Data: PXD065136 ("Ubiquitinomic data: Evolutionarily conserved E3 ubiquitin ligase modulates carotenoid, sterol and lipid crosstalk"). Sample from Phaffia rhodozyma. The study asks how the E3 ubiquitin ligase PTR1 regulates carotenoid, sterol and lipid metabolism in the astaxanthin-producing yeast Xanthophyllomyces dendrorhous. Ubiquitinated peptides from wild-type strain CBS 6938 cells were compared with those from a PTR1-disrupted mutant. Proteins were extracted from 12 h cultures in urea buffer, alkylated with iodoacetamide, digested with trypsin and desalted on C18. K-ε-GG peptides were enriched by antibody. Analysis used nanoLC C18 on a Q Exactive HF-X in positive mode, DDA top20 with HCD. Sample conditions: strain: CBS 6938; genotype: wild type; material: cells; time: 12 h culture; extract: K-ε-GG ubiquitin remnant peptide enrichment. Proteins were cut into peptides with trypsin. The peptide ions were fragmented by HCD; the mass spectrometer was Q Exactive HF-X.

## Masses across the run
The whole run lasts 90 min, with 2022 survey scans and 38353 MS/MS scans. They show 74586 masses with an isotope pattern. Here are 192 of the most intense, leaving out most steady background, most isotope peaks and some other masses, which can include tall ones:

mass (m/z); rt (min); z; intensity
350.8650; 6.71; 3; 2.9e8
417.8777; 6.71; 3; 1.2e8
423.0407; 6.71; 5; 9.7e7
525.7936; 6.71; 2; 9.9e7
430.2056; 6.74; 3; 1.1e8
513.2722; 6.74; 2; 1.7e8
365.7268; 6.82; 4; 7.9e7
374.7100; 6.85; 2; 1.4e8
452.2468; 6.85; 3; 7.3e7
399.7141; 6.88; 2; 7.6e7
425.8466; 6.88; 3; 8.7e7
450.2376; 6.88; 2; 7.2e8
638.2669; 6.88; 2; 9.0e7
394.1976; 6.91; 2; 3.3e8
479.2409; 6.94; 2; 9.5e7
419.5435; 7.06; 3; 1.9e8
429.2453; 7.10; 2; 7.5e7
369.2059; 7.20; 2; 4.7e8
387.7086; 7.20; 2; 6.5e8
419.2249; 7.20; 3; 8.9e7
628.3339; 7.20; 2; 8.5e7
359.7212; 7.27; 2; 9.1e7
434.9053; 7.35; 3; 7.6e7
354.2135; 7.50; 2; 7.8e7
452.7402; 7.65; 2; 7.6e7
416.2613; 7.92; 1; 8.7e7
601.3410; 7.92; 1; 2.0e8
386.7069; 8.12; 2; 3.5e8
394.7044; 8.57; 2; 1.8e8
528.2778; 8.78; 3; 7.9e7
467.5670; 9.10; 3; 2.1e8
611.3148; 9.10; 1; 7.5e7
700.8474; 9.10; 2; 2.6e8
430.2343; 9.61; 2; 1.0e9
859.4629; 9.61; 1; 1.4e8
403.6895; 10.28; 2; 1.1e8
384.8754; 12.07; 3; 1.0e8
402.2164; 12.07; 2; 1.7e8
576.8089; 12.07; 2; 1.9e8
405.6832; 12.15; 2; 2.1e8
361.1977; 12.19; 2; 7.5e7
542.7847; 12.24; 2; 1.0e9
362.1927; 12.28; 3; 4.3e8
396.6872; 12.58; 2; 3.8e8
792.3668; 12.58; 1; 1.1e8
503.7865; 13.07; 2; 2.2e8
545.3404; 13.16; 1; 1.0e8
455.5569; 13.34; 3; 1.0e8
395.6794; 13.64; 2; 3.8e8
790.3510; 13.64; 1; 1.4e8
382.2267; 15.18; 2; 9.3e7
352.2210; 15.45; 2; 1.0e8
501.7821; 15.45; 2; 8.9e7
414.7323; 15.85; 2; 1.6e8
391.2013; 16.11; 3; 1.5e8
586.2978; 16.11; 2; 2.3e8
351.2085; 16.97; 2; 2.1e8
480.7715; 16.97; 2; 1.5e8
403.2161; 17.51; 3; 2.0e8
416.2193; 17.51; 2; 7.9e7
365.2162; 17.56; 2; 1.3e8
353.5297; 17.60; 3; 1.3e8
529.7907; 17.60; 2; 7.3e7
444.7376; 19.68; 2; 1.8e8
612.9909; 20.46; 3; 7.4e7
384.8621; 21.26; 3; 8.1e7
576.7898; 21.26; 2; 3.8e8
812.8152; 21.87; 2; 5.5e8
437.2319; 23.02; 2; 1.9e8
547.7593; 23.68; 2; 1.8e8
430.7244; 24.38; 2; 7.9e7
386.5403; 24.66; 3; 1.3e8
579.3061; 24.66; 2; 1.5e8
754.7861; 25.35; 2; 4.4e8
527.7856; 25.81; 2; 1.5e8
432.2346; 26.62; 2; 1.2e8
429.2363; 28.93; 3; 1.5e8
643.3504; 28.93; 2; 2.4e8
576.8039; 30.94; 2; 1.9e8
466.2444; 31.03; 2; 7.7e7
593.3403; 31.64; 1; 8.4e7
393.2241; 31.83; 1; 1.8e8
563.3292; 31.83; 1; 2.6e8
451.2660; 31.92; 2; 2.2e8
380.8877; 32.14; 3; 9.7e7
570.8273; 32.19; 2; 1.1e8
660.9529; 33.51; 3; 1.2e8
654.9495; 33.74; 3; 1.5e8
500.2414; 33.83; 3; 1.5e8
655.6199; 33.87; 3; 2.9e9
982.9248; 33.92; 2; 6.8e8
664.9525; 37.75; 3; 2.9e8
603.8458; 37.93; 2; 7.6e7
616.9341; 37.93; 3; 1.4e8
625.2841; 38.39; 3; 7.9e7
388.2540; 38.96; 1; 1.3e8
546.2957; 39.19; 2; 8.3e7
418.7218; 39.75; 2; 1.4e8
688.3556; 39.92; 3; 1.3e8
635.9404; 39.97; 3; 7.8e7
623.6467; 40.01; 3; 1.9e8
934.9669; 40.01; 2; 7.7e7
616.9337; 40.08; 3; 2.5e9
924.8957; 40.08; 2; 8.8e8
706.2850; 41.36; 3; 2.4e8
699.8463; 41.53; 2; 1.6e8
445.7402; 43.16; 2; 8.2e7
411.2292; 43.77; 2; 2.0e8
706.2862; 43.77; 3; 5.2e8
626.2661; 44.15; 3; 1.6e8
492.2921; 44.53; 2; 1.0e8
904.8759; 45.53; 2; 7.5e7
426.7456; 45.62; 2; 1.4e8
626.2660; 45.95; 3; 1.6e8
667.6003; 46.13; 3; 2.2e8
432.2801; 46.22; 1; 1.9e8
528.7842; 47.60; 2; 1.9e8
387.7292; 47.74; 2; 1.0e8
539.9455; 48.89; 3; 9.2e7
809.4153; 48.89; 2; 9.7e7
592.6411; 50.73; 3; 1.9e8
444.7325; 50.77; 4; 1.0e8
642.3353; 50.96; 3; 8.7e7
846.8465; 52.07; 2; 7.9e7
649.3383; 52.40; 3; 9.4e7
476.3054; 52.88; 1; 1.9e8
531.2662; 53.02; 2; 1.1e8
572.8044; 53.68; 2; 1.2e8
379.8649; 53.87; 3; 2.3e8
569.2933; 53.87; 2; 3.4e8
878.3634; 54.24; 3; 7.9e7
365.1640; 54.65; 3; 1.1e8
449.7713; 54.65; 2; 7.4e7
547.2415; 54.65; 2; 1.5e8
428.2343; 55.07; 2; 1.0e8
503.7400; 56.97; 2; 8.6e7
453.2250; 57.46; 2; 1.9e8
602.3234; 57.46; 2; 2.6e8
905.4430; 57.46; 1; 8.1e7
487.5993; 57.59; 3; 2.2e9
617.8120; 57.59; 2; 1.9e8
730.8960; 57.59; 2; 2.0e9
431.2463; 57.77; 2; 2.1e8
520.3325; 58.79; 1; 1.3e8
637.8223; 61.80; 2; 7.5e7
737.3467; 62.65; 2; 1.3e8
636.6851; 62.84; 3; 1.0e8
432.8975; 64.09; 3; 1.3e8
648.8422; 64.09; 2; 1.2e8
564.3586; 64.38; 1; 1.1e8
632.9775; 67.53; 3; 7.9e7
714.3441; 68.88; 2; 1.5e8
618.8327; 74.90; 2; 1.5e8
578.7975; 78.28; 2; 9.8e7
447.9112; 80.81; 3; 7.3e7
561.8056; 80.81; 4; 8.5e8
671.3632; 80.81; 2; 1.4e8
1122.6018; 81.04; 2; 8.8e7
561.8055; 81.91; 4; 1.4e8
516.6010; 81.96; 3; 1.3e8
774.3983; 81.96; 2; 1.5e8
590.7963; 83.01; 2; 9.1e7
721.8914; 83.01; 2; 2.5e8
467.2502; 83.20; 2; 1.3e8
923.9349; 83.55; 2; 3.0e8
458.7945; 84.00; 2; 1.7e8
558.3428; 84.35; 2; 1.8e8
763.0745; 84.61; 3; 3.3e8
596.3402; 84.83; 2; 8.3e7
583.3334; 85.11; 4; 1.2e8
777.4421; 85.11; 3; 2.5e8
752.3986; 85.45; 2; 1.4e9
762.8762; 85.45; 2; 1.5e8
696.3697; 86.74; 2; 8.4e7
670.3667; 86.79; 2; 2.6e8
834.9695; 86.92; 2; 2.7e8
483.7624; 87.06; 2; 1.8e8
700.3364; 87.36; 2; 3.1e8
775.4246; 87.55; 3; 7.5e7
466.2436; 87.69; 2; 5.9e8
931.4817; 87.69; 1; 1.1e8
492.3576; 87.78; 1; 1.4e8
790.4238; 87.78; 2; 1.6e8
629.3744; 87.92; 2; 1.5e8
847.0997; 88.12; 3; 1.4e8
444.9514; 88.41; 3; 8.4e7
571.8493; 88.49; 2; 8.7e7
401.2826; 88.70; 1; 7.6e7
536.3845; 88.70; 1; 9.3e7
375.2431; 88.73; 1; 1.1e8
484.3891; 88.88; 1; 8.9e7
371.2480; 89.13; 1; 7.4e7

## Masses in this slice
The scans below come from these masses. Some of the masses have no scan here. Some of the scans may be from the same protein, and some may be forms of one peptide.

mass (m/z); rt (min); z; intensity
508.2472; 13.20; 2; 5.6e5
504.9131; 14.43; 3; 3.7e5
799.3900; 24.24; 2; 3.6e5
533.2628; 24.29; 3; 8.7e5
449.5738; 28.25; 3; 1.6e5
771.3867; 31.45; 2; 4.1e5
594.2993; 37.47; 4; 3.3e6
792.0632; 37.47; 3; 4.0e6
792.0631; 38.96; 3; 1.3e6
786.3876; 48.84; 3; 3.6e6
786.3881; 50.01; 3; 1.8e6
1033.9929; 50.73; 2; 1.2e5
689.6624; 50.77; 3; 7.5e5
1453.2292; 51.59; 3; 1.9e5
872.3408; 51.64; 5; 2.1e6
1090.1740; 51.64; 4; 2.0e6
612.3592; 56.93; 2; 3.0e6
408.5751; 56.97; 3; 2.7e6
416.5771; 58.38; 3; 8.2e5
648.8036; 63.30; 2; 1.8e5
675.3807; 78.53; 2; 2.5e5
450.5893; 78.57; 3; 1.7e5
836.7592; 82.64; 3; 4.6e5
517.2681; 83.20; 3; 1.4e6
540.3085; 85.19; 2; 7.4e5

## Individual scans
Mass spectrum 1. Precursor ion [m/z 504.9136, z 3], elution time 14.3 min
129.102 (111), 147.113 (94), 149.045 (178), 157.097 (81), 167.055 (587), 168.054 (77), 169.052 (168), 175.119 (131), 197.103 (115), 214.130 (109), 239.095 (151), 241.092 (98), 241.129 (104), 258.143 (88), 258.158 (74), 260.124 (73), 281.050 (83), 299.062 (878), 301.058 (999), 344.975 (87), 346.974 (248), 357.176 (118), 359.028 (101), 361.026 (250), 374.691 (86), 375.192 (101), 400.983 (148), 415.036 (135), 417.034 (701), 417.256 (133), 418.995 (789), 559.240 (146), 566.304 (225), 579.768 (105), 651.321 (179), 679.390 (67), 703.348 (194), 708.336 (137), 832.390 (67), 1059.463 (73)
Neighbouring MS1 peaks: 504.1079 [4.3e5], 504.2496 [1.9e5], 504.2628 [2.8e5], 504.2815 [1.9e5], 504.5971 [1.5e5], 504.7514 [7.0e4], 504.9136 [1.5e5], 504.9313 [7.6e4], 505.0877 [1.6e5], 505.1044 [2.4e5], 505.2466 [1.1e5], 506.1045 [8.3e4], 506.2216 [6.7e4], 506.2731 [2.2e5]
Peaks accounted for:
- 175.12: y1
- 559.24: y4
- 1059.46: y7
- 579.77: y8(2+)
- 708.34: y11(2+)
- 157.10: a2
Candidate: PSGIVEEK[GG]SC[Carbamidomethyl]HR
Confidence: 0.75

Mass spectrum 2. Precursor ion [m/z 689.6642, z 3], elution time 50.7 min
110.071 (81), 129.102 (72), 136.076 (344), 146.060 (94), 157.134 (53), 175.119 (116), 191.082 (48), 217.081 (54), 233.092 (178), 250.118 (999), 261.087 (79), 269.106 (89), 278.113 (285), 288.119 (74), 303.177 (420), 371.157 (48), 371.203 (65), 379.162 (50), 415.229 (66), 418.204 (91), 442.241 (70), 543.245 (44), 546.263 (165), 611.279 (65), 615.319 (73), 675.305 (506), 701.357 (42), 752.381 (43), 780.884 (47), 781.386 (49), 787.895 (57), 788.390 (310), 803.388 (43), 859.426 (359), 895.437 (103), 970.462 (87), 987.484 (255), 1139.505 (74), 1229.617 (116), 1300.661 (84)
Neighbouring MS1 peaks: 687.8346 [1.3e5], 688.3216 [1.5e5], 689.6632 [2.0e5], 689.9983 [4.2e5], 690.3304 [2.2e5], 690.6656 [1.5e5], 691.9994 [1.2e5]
Peaks accounted for:
- 175.12: y1
- 303.18: y2
- 418.20: y3
- 546.26: y4
- 675.31: y5
- 788.39: y6
- 859.43: y7
- 987.48: y8
- 1229.62: y9
- 615.32: y9(2+)
- 1300.66: y10
- 701.36: y11(2+)
- 895.44: y15(2+)
- 278.11: b2
- 379.16: b3
- 970.46: y8-NH3
- 261.09: b2-NH3
- 250.12: a2
- 217.08: int. TD
- 288.12: int. TDA
- 371.20: int. K[GG]Q
- 415.23: int. TAK[GG]
- 442.24: int. AK[GG]Q
- 136.08: Y immonium
Candidate: NYTDATTAK[GG]QAIEQDQR
Confidence: 0.99

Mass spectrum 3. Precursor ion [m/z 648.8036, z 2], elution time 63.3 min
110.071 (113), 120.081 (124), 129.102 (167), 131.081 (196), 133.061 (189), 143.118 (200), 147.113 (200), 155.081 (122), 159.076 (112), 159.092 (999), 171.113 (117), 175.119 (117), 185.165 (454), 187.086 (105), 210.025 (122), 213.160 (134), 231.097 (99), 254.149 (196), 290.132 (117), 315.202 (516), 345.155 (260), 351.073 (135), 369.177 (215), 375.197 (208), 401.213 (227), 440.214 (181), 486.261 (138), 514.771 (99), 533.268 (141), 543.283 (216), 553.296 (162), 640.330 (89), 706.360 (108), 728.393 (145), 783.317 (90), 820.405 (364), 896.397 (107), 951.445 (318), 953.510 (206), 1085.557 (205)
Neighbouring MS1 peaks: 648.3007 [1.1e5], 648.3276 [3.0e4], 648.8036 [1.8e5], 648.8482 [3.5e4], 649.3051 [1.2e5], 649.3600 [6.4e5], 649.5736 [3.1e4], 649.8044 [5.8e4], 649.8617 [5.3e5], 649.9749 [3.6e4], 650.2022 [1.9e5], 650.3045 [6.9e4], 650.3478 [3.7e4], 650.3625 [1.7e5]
Peaks accounted for:
- 147.11: y1
- 706.36: y6
- 820.41: y7
- 951.45: y8
- 159.08: b2
- 345.16: b3
- 129.10: y1-H2O
- 131.08: a2
- 159.09: W immonium
Candidate: SAWMNTSELEK as its M+1 isotope
Confidence: 0.99

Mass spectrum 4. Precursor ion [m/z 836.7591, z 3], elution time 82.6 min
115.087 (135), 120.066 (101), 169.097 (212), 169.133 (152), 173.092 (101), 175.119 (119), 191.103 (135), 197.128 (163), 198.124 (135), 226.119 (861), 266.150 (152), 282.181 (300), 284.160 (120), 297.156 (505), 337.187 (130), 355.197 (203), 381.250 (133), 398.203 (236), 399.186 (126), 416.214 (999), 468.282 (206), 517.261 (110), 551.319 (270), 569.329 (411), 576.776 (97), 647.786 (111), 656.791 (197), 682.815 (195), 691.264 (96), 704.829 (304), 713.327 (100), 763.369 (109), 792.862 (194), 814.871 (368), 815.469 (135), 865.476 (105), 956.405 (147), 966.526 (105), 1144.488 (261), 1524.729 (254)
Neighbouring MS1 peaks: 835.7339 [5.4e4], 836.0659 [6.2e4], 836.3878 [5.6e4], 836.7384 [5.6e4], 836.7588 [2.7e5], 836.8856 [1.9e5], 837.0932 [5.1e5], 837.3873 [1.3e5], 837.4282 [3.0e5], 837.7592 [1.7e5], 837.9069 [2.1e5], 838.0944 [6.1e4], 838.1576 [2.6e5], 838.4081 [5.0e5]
Peaks accounted for:
- 120.07: y1
- 191.10: y2
- 416.21: y4
- 517.26: y5
- 691.26: b5
- 956.41: b8
- 1144.49: b10
- 656.79: b12(2+)
- 713.33: b13(2+)
- 1524.73: b14
- 173.09: y2-H2O
- 398.20: y4-H2O
- 399.19: y4-NH3
- 966.53: y10-H2O
- 297.16: b2-NH3
- 647.79: b12-H2O(2+)
- 169.10: int. PA
- 169.13: int. VP-CO
- 197.13: int. VP
- 198.12: int. PQ-CO
- 226.12: int. PQ
- 266.15: int. PPA
- 282.18: int. PAI
- 284.16: int. PVS
- 355.20: int. PVSA
- 381.25: int. PAIV
- 468.28: int. PVSAL
- 569.33: int. PVSALT
Candidate: K[GG]AC[Carbamidomethyl]C[Carbamidomethyl]GPPASTPAIVPVSALTPQAT
Confidence: 0.90

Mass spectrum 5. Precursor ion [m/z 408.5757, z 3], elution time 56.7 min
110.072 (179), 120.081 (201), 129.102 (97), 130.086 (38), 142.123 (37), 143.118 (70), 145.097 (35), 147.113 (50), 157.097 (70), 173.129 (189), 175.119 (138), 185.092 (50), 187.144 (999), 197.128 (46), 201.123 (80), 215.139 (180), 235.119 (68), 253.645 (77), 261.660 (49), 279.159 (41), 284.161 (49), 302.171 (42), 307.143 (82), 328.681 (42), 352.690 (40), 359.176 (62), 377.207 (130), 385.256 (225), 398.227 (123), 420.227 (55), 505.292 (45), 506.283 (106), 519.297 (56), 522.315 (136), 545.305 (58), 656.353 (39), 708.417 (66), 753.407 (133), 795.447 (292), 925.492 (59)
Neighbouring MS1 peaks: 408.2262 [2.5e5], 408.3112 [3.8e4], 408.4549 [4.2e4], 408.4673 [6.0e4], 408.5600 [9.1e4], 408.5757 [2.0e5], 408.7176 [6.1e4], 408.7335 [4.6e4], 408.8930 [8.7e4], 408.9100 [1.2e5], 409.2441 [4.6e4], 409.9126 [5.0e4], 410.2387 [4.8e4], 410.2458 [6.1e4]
Peaks accounted for:
- 175.12: y1
- 385.26: y3
- 522.32: y4
- 261.66: y4(2+)
- 708.42: y6
- 795.45: y7
- 398.23: y7(2+)
- 505.29: y9(2+)
- 215.14: b2
- 197.13: b2-H2O
- 187.14: a2
- 173.13: int. LS-CO
- 201.12: int. LS
- 235.12: int. HP
- 284.16: int. TLS-H2O
- 302.17: int. TLS
- 110.07: H immonium
Candidate: TLTLSSVHPIR
Confidence: 0.99

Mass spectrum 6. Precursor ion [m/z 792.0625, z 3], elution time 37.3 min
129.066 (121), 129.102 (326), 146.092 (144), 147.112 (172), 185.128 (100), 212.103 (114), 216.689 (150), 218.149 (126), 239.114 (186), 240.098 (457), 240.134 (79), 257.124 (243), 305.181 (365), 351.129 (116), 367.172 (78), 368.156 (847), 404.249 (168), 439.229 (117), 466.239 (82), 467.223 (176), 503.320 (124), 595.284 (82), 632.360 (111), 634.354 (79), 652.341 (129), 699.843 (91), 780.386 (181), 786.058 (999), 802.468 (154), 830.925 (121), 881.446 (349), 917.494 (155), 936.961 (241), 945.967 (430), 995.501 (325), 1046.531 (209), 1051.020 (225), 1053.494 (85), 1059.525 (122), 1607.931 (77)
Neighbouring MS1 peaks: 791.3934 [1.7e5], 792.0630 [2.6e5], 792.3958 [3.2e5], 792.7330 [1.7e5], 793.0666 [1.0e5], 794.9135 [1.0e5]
Peaks accounted for:
- 147.11: y1
- 218.15: y2
- 305.18: y3
- 404.25: y4
- 503.32: y5
- 632.36: y6
- 802.47: y8
- 917.49: y9
- 1046.53: y10
- 652.34: y12(2+)
- 830.93: y14(2+)
- 881.45: y15(2+)
- 945.97: y16(2+)
- 995.50: y17(2+)
- 1059.53: y18(2+)
- 257.12: b2
- 129.10: y1-H2O
- 936.96: y16-H2O(2+)
- 1051.02: y18-NH3(2+)
- 239.11: b2-H2O
- 240.10: b2-NH3
- 367.17: b3-H2O
- 368.16: b3-NH3
- 466.24: b4-H2O
- 467.22: b4-NH3
- 595.28: b5-H2O
- 1053.49: b8-H2O
- 786.06: parent-H2O(3+)
Candidate: QQQVETK[GG]DEKEDGIEVVSAK
Confidence: 0.95

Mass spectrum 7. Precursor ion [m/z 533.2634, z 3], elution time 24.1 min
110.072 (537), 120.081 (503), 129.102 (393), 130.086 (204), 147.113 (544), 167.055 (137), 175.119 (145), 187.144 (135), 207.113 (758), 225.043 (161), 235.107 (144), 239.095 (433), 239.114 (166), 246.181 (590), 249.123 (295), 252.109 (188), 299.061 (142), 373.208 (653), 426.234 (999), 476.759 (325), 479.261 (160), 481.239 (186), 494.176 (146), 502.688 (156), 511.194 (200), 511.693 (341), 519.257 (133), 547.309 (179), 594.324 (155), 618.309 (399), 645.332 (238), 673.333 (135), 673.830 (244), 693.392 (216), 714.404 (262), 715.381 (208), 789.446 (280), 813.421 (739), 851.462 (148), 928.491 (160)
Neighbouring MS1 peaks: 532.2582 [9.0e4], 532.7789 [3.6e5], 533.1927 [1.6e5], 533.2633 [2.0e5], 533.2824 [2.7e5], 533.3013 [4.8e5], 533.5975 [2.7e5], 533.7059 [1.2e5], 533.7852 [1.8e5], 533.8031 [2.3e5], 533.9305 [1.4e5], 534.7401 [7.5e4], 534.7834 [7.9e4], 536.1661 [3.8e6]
Peaks accounted for:
- 175.12: y1
- 645.33: y6
- 813.42: y8
- 618.31: y12(2+)
- 235.11: b2
- 673.33: y13-H2O(2+)
- 673.83: y13-NH3(2+)
- 207.11: a2
- 481.24: int. PAPSQ
- 110.07: H immonium
- 120.08: F immonium
Candidate: SFQPSTHPAPSQSAR
Confidence: 0.90

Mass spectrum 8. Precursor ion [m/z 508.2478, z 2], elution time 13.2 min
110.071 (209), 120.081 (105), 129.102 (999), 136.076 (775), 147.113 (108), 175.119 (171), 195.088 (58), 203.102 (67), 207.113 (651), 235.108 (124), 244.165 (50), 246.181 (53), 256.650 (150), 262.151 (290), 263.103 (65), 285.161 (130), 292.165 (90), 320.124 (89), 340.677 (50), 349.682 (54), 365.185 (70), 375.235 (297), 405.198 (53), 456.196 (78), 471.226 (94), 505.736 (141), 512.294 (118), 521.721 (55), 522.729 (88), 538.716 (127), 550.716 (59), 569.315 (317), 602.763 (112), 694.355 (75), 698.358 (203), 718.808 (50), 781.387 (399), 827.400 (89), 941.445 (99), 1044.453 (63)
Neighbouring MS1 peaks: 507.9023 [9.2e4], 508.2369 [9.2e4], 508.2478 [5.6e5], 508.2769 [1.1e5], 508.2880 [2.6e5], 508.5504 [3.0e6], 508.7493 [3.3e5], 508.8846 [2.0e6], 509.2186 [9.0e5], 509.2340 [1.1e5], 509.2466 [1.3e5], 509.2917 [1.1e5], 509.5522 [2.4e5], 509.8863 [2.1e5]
Peaks accounted for:
- 147.11: y1
- 365.19: y3
- 694.36: y5
- 781.39: y6
- 235.11: b2
- 129.10: y1-H2O
- 207.11: a2
- 120.08: F immonium
Candidate: SFSSK[GG]SMK
Confidence: 0.98

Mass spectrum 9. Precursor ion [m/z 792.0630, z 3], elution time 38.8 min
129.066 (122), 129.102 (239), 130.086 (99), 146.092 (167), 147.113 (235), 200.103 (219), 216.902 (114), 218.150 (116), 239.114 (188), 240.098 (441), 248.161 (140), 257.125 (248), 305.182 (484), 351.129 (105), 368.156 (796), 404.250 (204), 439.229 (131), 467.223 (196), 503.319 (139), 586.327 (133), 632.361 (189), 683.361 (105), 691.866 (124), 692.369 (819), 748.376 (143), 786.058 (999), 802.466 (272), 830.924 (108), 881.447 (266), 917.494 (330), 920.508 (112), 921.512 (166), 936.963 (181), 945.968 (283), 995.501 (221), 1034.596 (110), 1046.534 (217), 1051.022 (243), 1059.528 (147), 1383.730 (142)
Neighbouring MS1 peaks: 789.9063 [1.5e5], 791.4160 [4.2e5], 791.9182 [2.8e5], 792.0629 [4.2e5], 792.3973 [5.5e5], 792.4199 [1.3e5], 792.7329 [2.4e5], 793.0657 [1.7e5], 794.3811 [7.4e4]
The same precursor as scan 6. Shared peaks include scan 6's y8, y9, y10, y14(2+), y15(2+), y16(2+), y17(2+) and y18(2+).
Peaks accounted for:
- 147.11: y1
- 218.15: y2
- 305.18: y3
- 404.25: y4
- 503.32: y5
- 632.36: y6
- 802.47: y8
- 917.49: y9
- 1046.53: y10
- 830.92: y14(2+)
- 881.45: y15(2+)
- 945.97: y16(2+)
- 995.50: y17(2+)
- 1059.53: y18(2+)
- 257.13: b2
- 129.10: y1-H2O
- 130.09: y1-NH3
- 936.96: y16-H2O(2+)
- 1051.02: y18-NH3(2+)
- 239.11: b2-H2O
- 240.10: b2-NH3
- 368.16: b3-NH3
- 467.22: b4-NH3
- 786.06: parent-H2O(3+)
Candidate: QQQVETK[GG]DEKEDGIEVVSAK
Confidence: 0.60
Next best: QQQVETKDEK[GG]EDGIEVVSAK (confidence 0.40)
The site of the modification is ambiguous.

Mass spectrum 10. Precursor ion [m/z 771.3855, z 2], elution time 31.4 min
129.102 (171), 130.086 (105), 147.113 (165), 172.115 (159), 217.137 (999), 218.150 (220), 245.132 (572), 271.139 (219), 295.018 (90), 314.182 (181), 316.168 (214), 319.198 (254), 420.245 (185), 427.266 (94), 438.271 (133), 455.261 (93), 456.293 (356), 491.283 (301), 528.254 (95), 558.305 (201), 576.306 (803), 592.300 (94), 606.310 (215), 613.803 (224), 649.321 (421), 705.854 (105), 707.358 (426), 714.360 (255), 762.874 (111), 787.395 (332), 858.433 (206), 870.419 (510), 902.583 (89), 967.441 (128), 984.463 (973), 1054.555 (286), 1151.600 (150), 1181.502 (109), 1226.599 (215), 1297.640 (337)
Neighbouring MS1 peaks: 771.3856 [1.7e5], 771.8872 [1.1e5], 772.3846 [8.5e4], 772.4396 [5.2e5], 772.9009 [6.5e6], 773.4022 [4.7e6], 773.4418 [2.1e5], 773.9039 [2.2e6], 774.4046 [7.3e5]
Peaks accounted for:
- 147.11: y1
- 218.15: y2
- 319.20: y3
- 420.25: y4
- 491.28: y5
- 606.31: y6
- 707.36: y7
- 870.42: y8
- 984.46: y9
- 1226.60: y10
- 613.80: y10(2+)
- 1297.64: y11
- 649.32: y11(2+)
- 245.13: b2
- 316.17: b3
- 558.31: b4
- 129.10: y1-H2O
- 130.09: y1-NH3
- 967.44: y9-NH3
- 217.14: a2
- 762.87: parent-NH3(2+)
- 314.18: int. AK[GG]
- 427.27: int. LAK[GG]
Candidate: MLAK[GG]NYTDATTAK
Confidence: 0.99

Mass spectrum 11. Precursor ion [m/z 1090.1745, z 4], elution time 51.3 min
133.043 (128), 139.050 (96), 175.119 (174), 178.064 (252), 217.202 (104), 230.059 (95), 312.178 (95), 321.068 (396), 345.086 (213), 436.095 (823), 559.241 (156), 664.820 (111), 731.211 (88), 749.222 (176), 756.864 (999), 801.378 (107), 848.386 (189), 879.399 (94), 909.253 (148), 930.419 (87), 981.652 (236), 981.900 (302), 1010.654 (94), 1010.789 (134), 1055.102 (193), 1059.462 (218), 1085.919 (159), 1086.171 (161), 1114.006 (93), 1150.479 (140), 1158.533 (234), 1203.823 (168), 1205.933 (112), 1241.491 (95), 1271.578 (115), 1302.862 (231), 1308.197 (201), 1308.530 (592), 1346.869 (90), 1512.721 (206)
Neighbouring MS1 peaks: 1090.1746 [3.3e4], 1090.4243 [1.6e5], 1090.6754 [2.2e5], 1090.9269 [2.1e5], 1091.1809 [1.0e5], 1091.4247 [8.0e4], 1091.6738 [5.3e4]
Peaks accounted for:
- 175.12: y1
- 312.18: y2
- 559.24: y4
- 801.38: y5
- 930.42: y6
- 1059.46: y7
- 1158.53: y8
- 664.82: y10(2+)
- 1512.72: y12
- 756.86: y12(2+)
- 1271.58: y21(2+)
- 1055.10: y26(3+)
- 1150.48: y29(3+)
- 1203.82: y30(3+)
- 1308.20: y33(3+)
- 321.07: b2
- 436.10: b3
- 749.22: b6
- 909.25: b7
- 731.21: b6-H2O
- 133.04: a1
- 1085.92: parent-NH3(4+)
- 1086.17: parent-NH3(4+) M+1
- 1308.53: y33(3+) M+1
Candidate: C[Carbamidomethyl]C[Carbamidomethyl]DPSEC[Carbamidomethyl]GQTGC[Carbamidomethyl]EC[Carbamidomethyl]DC[Carbamidomethyl]RPVSADEDPSGIVEEK[GG]SC[Carbamidomethyl]HR
Confidence: 0.90

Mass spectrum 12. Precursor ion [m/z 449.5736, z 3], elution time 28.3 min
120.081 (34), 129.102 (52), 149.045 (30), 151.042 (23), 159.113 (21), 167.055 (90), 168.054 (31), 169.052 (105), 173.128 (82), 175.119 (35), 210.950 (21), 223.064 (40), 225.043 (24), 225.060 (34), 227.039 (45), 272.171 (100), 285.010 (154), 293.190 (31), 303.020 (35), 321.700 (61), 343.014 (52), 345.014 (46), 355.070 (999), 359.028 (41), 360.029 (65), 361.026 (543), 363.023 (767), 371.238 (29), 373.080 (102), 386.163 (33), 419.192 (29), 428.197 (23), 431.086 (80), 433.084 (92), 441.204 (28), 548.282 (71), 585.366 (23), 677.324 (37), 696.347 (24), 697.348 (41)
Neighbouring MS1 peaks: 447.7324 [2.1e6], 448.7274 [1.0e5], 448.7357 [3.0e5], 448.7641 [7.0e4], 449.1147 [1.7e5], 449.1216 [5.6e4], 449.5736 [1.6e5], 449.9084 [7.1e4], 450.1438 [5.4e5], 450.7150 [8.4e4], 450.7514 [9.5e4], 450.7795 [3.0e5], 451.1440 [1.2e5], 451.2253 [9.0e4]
Peaks accounted for:
- 175.12: y1
- 272.17: y2
- 548.28: y4
- 677.32: y5
- 371.24: b2
- 120.08: F immonium
Candidate: K[GG]KEGIEFEPR
Confidence: 0.50
Next best: KK[GG]EGIEFEPR (confidence 0.40)
The site of the modification is ambiguous.

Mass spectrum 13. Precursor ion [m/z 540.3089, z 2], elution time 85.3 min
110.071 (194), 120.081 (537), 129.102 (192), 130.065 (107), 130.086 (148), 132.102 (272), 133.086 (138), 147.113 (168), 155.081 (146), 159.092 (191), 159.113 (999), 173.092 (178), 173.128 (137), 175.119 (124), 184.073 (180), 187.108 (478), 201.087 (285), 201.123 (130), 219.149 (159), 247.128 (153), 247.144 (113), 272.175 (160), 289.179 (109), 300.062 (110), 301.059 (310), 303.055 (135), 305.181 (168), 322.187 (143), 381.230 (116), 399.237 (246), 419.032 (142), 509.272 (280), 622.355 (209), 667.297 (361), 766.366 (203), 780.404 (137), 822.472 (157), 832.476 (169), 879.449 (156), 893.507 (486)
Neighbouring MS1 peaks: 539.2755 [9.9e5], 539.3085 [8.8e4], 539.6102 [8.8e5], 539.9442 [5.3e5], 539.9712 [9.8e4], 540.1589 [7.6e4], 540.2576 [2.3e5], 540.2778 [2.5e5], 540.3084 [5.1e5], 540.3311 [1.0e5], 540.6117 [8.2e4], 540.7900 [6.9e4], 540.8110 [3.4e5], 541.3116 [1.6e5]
Peaks accounted for:
- 147.11: y1
- 305.18: y3
- 509.27: y5
- 622.36: y6
- 822.47: y8
- 893.51: y9
- 187.11: b2
- 129.10: y1-H2O
- 130.09: y1-NH3
- 159.11: a2
- 173.13: int. SL-CO
- 201.12: int. SL
- 120.08: F immonium
Candidate: SVASLLGFTGK
Confidence: 0.99

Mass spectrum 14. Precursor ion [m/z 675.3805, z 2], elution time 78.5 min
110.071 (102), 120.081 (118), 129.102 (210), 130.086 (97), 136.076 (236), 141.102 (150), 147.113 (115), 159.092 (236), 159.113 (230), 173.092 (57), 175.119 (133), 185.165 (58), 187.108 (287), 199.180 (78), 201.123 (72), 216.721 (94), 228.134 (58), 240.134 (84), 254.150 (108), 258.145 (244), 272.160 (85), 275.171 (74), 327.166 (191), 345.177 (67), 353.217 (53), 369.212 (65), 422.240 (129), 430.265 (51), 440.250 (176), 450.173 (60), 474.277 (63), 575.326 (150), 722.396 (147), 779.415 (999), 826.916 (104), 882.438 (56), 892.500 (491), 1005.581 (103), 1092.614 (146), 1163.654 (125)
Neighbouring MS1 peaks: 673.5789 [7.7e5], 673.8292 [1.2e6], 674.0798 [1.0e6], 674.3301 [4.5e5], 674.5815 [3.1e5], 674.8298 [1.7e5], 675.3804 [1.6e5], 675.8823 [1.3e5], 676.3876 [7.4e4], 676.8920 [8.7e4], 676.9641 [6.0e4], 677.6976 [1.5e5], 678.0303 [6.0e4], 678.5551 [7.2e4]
Compared with scan 13, this peptide measures about 270.14 Da heavier. Shared peaks include that scan's b2. Shifted by that mass: that scan's y3 to 575.33 (y4 here), y5 to 779.42 (y6 here), y6 to 892.50 (y7 here), y8 to 1092.61 (y9 here), y9 to 1163.65 (y10 here).
Peaks accounted for:
- 175.12: y1
- 474.28: y3
- 575.33: y4
- 722.40: y5
- 779.42: y6
- 892.50: y7
- 1005.58: y8
- 1092.61: y9
- 1163.65: y10
- 187.11: b2
- 258.15: b3
- 345.18: b4
- 240.13: b3-H2O
- 327.17: b4-H2O
- 440.25: b5-H2O
- 159.11: a2
- 201.12: int. SL
- 254.15: int. ASL-H2O
- 272.16: int. ASL
- 120.08: F immonium
Candidate: SVASLLGFTGK[GG]R
Confidence: 0.99

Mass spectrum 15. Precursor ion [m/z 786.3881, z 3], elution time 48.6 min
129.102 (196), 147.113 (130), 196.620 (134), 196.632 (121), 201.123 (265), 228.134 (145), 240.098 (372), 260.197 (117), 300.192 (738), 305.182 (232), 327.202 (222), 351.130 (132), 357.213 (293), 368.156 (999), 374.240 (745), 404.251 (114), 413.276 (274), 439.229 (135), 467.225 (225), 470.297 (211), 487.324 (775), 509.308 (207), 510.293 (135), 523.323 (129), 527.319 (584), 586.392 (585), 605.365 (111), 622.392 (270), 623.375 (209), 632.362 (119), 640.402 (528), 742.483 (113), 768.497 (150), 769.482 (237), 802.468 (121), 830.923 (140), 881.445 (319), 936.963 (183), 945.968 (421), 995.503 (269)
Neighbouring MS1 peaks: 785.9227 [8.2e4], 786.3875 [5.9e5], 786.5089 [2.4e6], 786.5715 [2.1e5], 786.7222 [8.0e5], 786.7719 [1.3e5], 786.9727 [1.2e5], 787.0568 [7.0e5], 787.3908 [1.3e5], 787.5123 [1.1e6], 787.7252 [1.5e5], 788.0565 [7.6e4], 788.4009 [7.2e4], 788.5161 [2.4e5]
Against scan 6, the neutral mass is about 17.02 Da lighter. Shared peaks include that scan's y3, y4, y6, y8, y14(2+), y15(2+), y16(2+) and y17(2+). Moved by the same mass: that scan's b2 to 240.10.
Peaks accounted for:
- 147.11: y1
- 305.18: y3
- 404.25: y4
- 632.36: y6
- 802.47: y8
- 830.92: y14(2+)
- 881.45: y15(2+)
- 945.97: y16(2+)
- 995.50: y17(2+)
- 240.10: b2
- 368.16: b3
- 467.23: b4
- 129.10: y1-H2O
- 201.12: y2-NH3
- 936.96: y16-H2O(2+)
- 351.13: b3-NH3
- 439.23: a4
- 357.21: int. VVSA
Candidate: [Gln->pyro-Glu]-QQQVETK[GG]DEKEDGIEVVSAK
Confidence: 0.80
Next best: [Gln->pyro-Glu]-QQQVETKDEK[GG]EDGIEVVSAK (confidence 0.15)
The site of the modification is ambiguous.

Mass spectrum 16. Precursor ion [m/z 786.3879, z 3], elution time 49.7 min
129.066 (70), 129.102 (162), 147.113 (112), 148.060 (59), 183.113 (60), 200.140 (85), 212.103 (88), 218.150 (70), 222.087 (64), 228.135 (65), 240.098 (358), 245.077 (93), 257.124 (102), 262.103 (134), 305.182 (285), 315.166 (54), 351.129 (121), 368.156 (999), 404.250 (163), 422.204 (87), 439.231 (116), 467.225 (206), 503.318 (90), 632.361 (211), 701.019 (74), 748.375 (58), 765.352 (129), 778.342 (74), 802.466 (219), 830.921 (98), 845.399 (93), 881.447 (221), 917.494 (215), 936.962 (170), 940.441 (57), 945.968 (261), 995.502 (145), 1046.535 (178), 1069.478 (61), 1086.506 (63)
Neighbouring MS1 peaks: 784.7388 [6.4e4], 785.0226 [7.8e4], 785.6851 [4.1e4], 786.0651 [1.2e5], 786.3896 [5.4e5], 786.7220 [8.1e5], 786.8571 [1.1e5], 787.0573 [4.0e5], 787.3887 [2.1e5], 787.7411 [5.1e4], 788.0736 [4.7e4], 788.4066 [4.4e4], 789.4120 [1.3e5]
Against scan 6, this peptide measures about 17.02 Da lighter. Recurring here: that scan's y6, y8, y9, y10, y14(2+), y15(2+), y16(2+) and y17(2+). Shifted by that mass: scan 6's b2 to 240.10.
Peaks accounted for:
- 147.11: y1
- 218.15: y2
- 305.18: y3
- 404.25: y4
- 503.32: y5
- 632.36: y6
- 802.47: y8
- 917.49: y9
- 1046.54: y10
- 830.92: y14(2+)
- 881.45: y15(2+)
- 945.97: y16(2+)
- 995.50: y17(2+)
- 240.10: b2
- 368.16: b3
- 467.23: b4
- 940.44: b8
- 1069.48: b9
- 778.34: b12(2+)
- 129.10: y1-H2O
- 200.14: y2-H2O
- 936.96: y16-H2O(2+)
- 222.09: b2-H2O
- 351.13: b3-NH3
- 212.10: a2
- 439.23: a4
- 228.14: int. QV
- 245.08: int. DE
- 257.12: int. QQ
Candidate: [Gln->pyro-Glu]-QQQVETKDEK[GG]EDGIEVVSAK
Confidence: 0.98

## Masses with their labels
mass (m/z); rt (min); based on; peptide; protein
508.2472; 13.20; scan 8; SFSSK[GG]SMK; Oxysterol-binding protein (A0A0F7SJ57)
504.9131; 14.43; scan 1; PSGIVEEK[GG]SC[Carbamidomethyl]HR (uncertain); Permease of the major facilitator superfamily (A0A0F7SZ40), if the peptide is right
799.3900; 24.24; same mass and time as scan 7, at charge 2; SFQPSTHPAPSQSAR; F-box domain (A0A0F7SEW0)
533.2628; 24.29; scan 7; SFQPSTHPAPSQSAR; F-box domain (A0A0F7SEW0)
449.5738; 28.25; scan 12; K[GG]KEGIEFEPR (site uncertain); Oxysterol-binding protein (A0A0F7SJ57)
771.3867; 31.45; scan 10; MLAK[GG]NYTDATTAK; Oxysterol-binding protein (A0A0F7SJ57)
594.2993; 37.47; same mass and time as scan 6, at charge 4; QQQVETK[GG]DEKEDGIEVVSAK; Permease of the major facilitator superfamily (A0A0F7SZ40)
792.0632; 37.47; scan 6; QQQVETK[GG]DEKEDGIEVVSAK; Permease of the major facilitator superfamily (A0A0F7SZ40)
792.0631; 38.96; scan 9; QQQVETK[GG]DEKEDGIEVVSAK (site uncertain); Permease of the major facilitator superfamily (A0A0F7SZ40)
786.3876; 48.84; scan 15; [Gln->pyro-Glu]-QQQVETK[GG]DEKEDGIEVVSAK (site uncertain); Permease of the major facilitator superfamily (A0A0F7SZ40)
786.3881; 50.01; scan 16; [Gln->pyro-Glu]-QQQVETKDEK[GG]EDGIEVVSAK; Permease of the major facilitator superfamily (A0A0F7SZ40)
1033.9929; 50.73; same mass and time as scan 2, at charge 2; NYTDATTAK[GG]QAIEQDQR; Oxysterol-binding protein (A0A0F7SJ57)
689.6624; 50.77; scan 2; NYTDATTAK[GG]QAIEQDQR; Oxysterol-binding protein (A0A0F7SJ57)
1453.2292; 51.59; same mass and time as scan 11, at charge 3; C[Carbamidomethyl]C[Carbamidomethyl]DPSEC[Carbamidomethyl]GQTGC[Carbamidomethyl]EC[Carbamidomethyl]DC[Carbamidomethyl]RPVSADEDPSGIVEEK[GG]SC[Carbamidomethyl]HR; Permease of the major facilitator superfamily (A0A0F7SZ40)
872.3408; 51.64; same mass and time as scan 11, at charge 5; C[Carbamidomethyl]C[Carbamidomethyl]DPSEC[Carbamidomethyl]GQTGC[Carbamidomethyl]EC[Carbamidomethyl]DC[Carbamidomethyl]RPVSADEDPSGIVEEK[GG]SC[Carbamidomethyl]HR; Permease of the major facilitator superfamily (A0A0F7SZ40)
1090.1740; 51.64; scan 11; C[Carbamidomethyl]C[Carbamidomethyl]DPSEC[Carbamidomethyl]GQTGC[Carbamidomethyl]EC[Carbamidomethyl]DC[Carbamidomethyl]RPVSADEDPSGIVEEK[GG]SC[Carbamidomethyl]HR; Permease of the major facilitator superfamily (A0A0F7SZ40)
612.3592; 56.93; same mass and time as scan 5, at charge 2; TLTLSSVHPIR; F-box domain (A0A0F7SEW0)
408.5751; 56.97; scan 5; TLTLSSVHPIR; F-box domain (A0A0F7SEW0)
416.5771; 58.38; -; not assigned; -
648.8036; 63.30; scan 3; SAWMNTSELEK as its M+1 isotope; F-box domain (A0A0F7SEW0)
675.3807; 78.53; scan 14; SVASLLGFTGK[GG]R; F-box domain (A0A0F7SEW0)
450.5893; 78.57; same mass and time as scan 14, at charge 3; SVASLLGFTGK[GG]R; F-box domain (A0A0F7SEW0)
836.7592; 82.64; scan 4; K[GG]AC[Carbamidomethyl]C[Carbamidomethyl]GPPASTPAIVPVSALTPQAT; Permease of the major facilitator superfamily (A0A0F7SZ40)
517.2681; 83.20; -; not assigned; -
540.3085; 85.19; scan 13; SVASLLGFTGK; F-box domain (A0A0F7SEW0)

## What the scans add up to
- Scans 2, 8, 10 and 12: 4 peptides of Oxysterol-binding protein (A0A0F7SJ57, Phaffia rhodozyma). These scans cover residues 177-184, 414-434 and 441-450 of its 480 residues.
- Scans 3, 5, 7, 13 and 14: 5 peptides of F-box domain (A0A0F7SEW0, Phaffia rhodozyma). These scans cover residues 32-43, 171-181, 191-201 and 359-373 of its 436 residues.
- Scans 4, 6, 9, 11, 15 and 16: 3 peptides of Permease of the major facilitator superfamily (A0A0F7SZ40, Phaffia rhodozyma). These scans cover residues 494-573 of its 573 residues. Scan 1 may belong here too.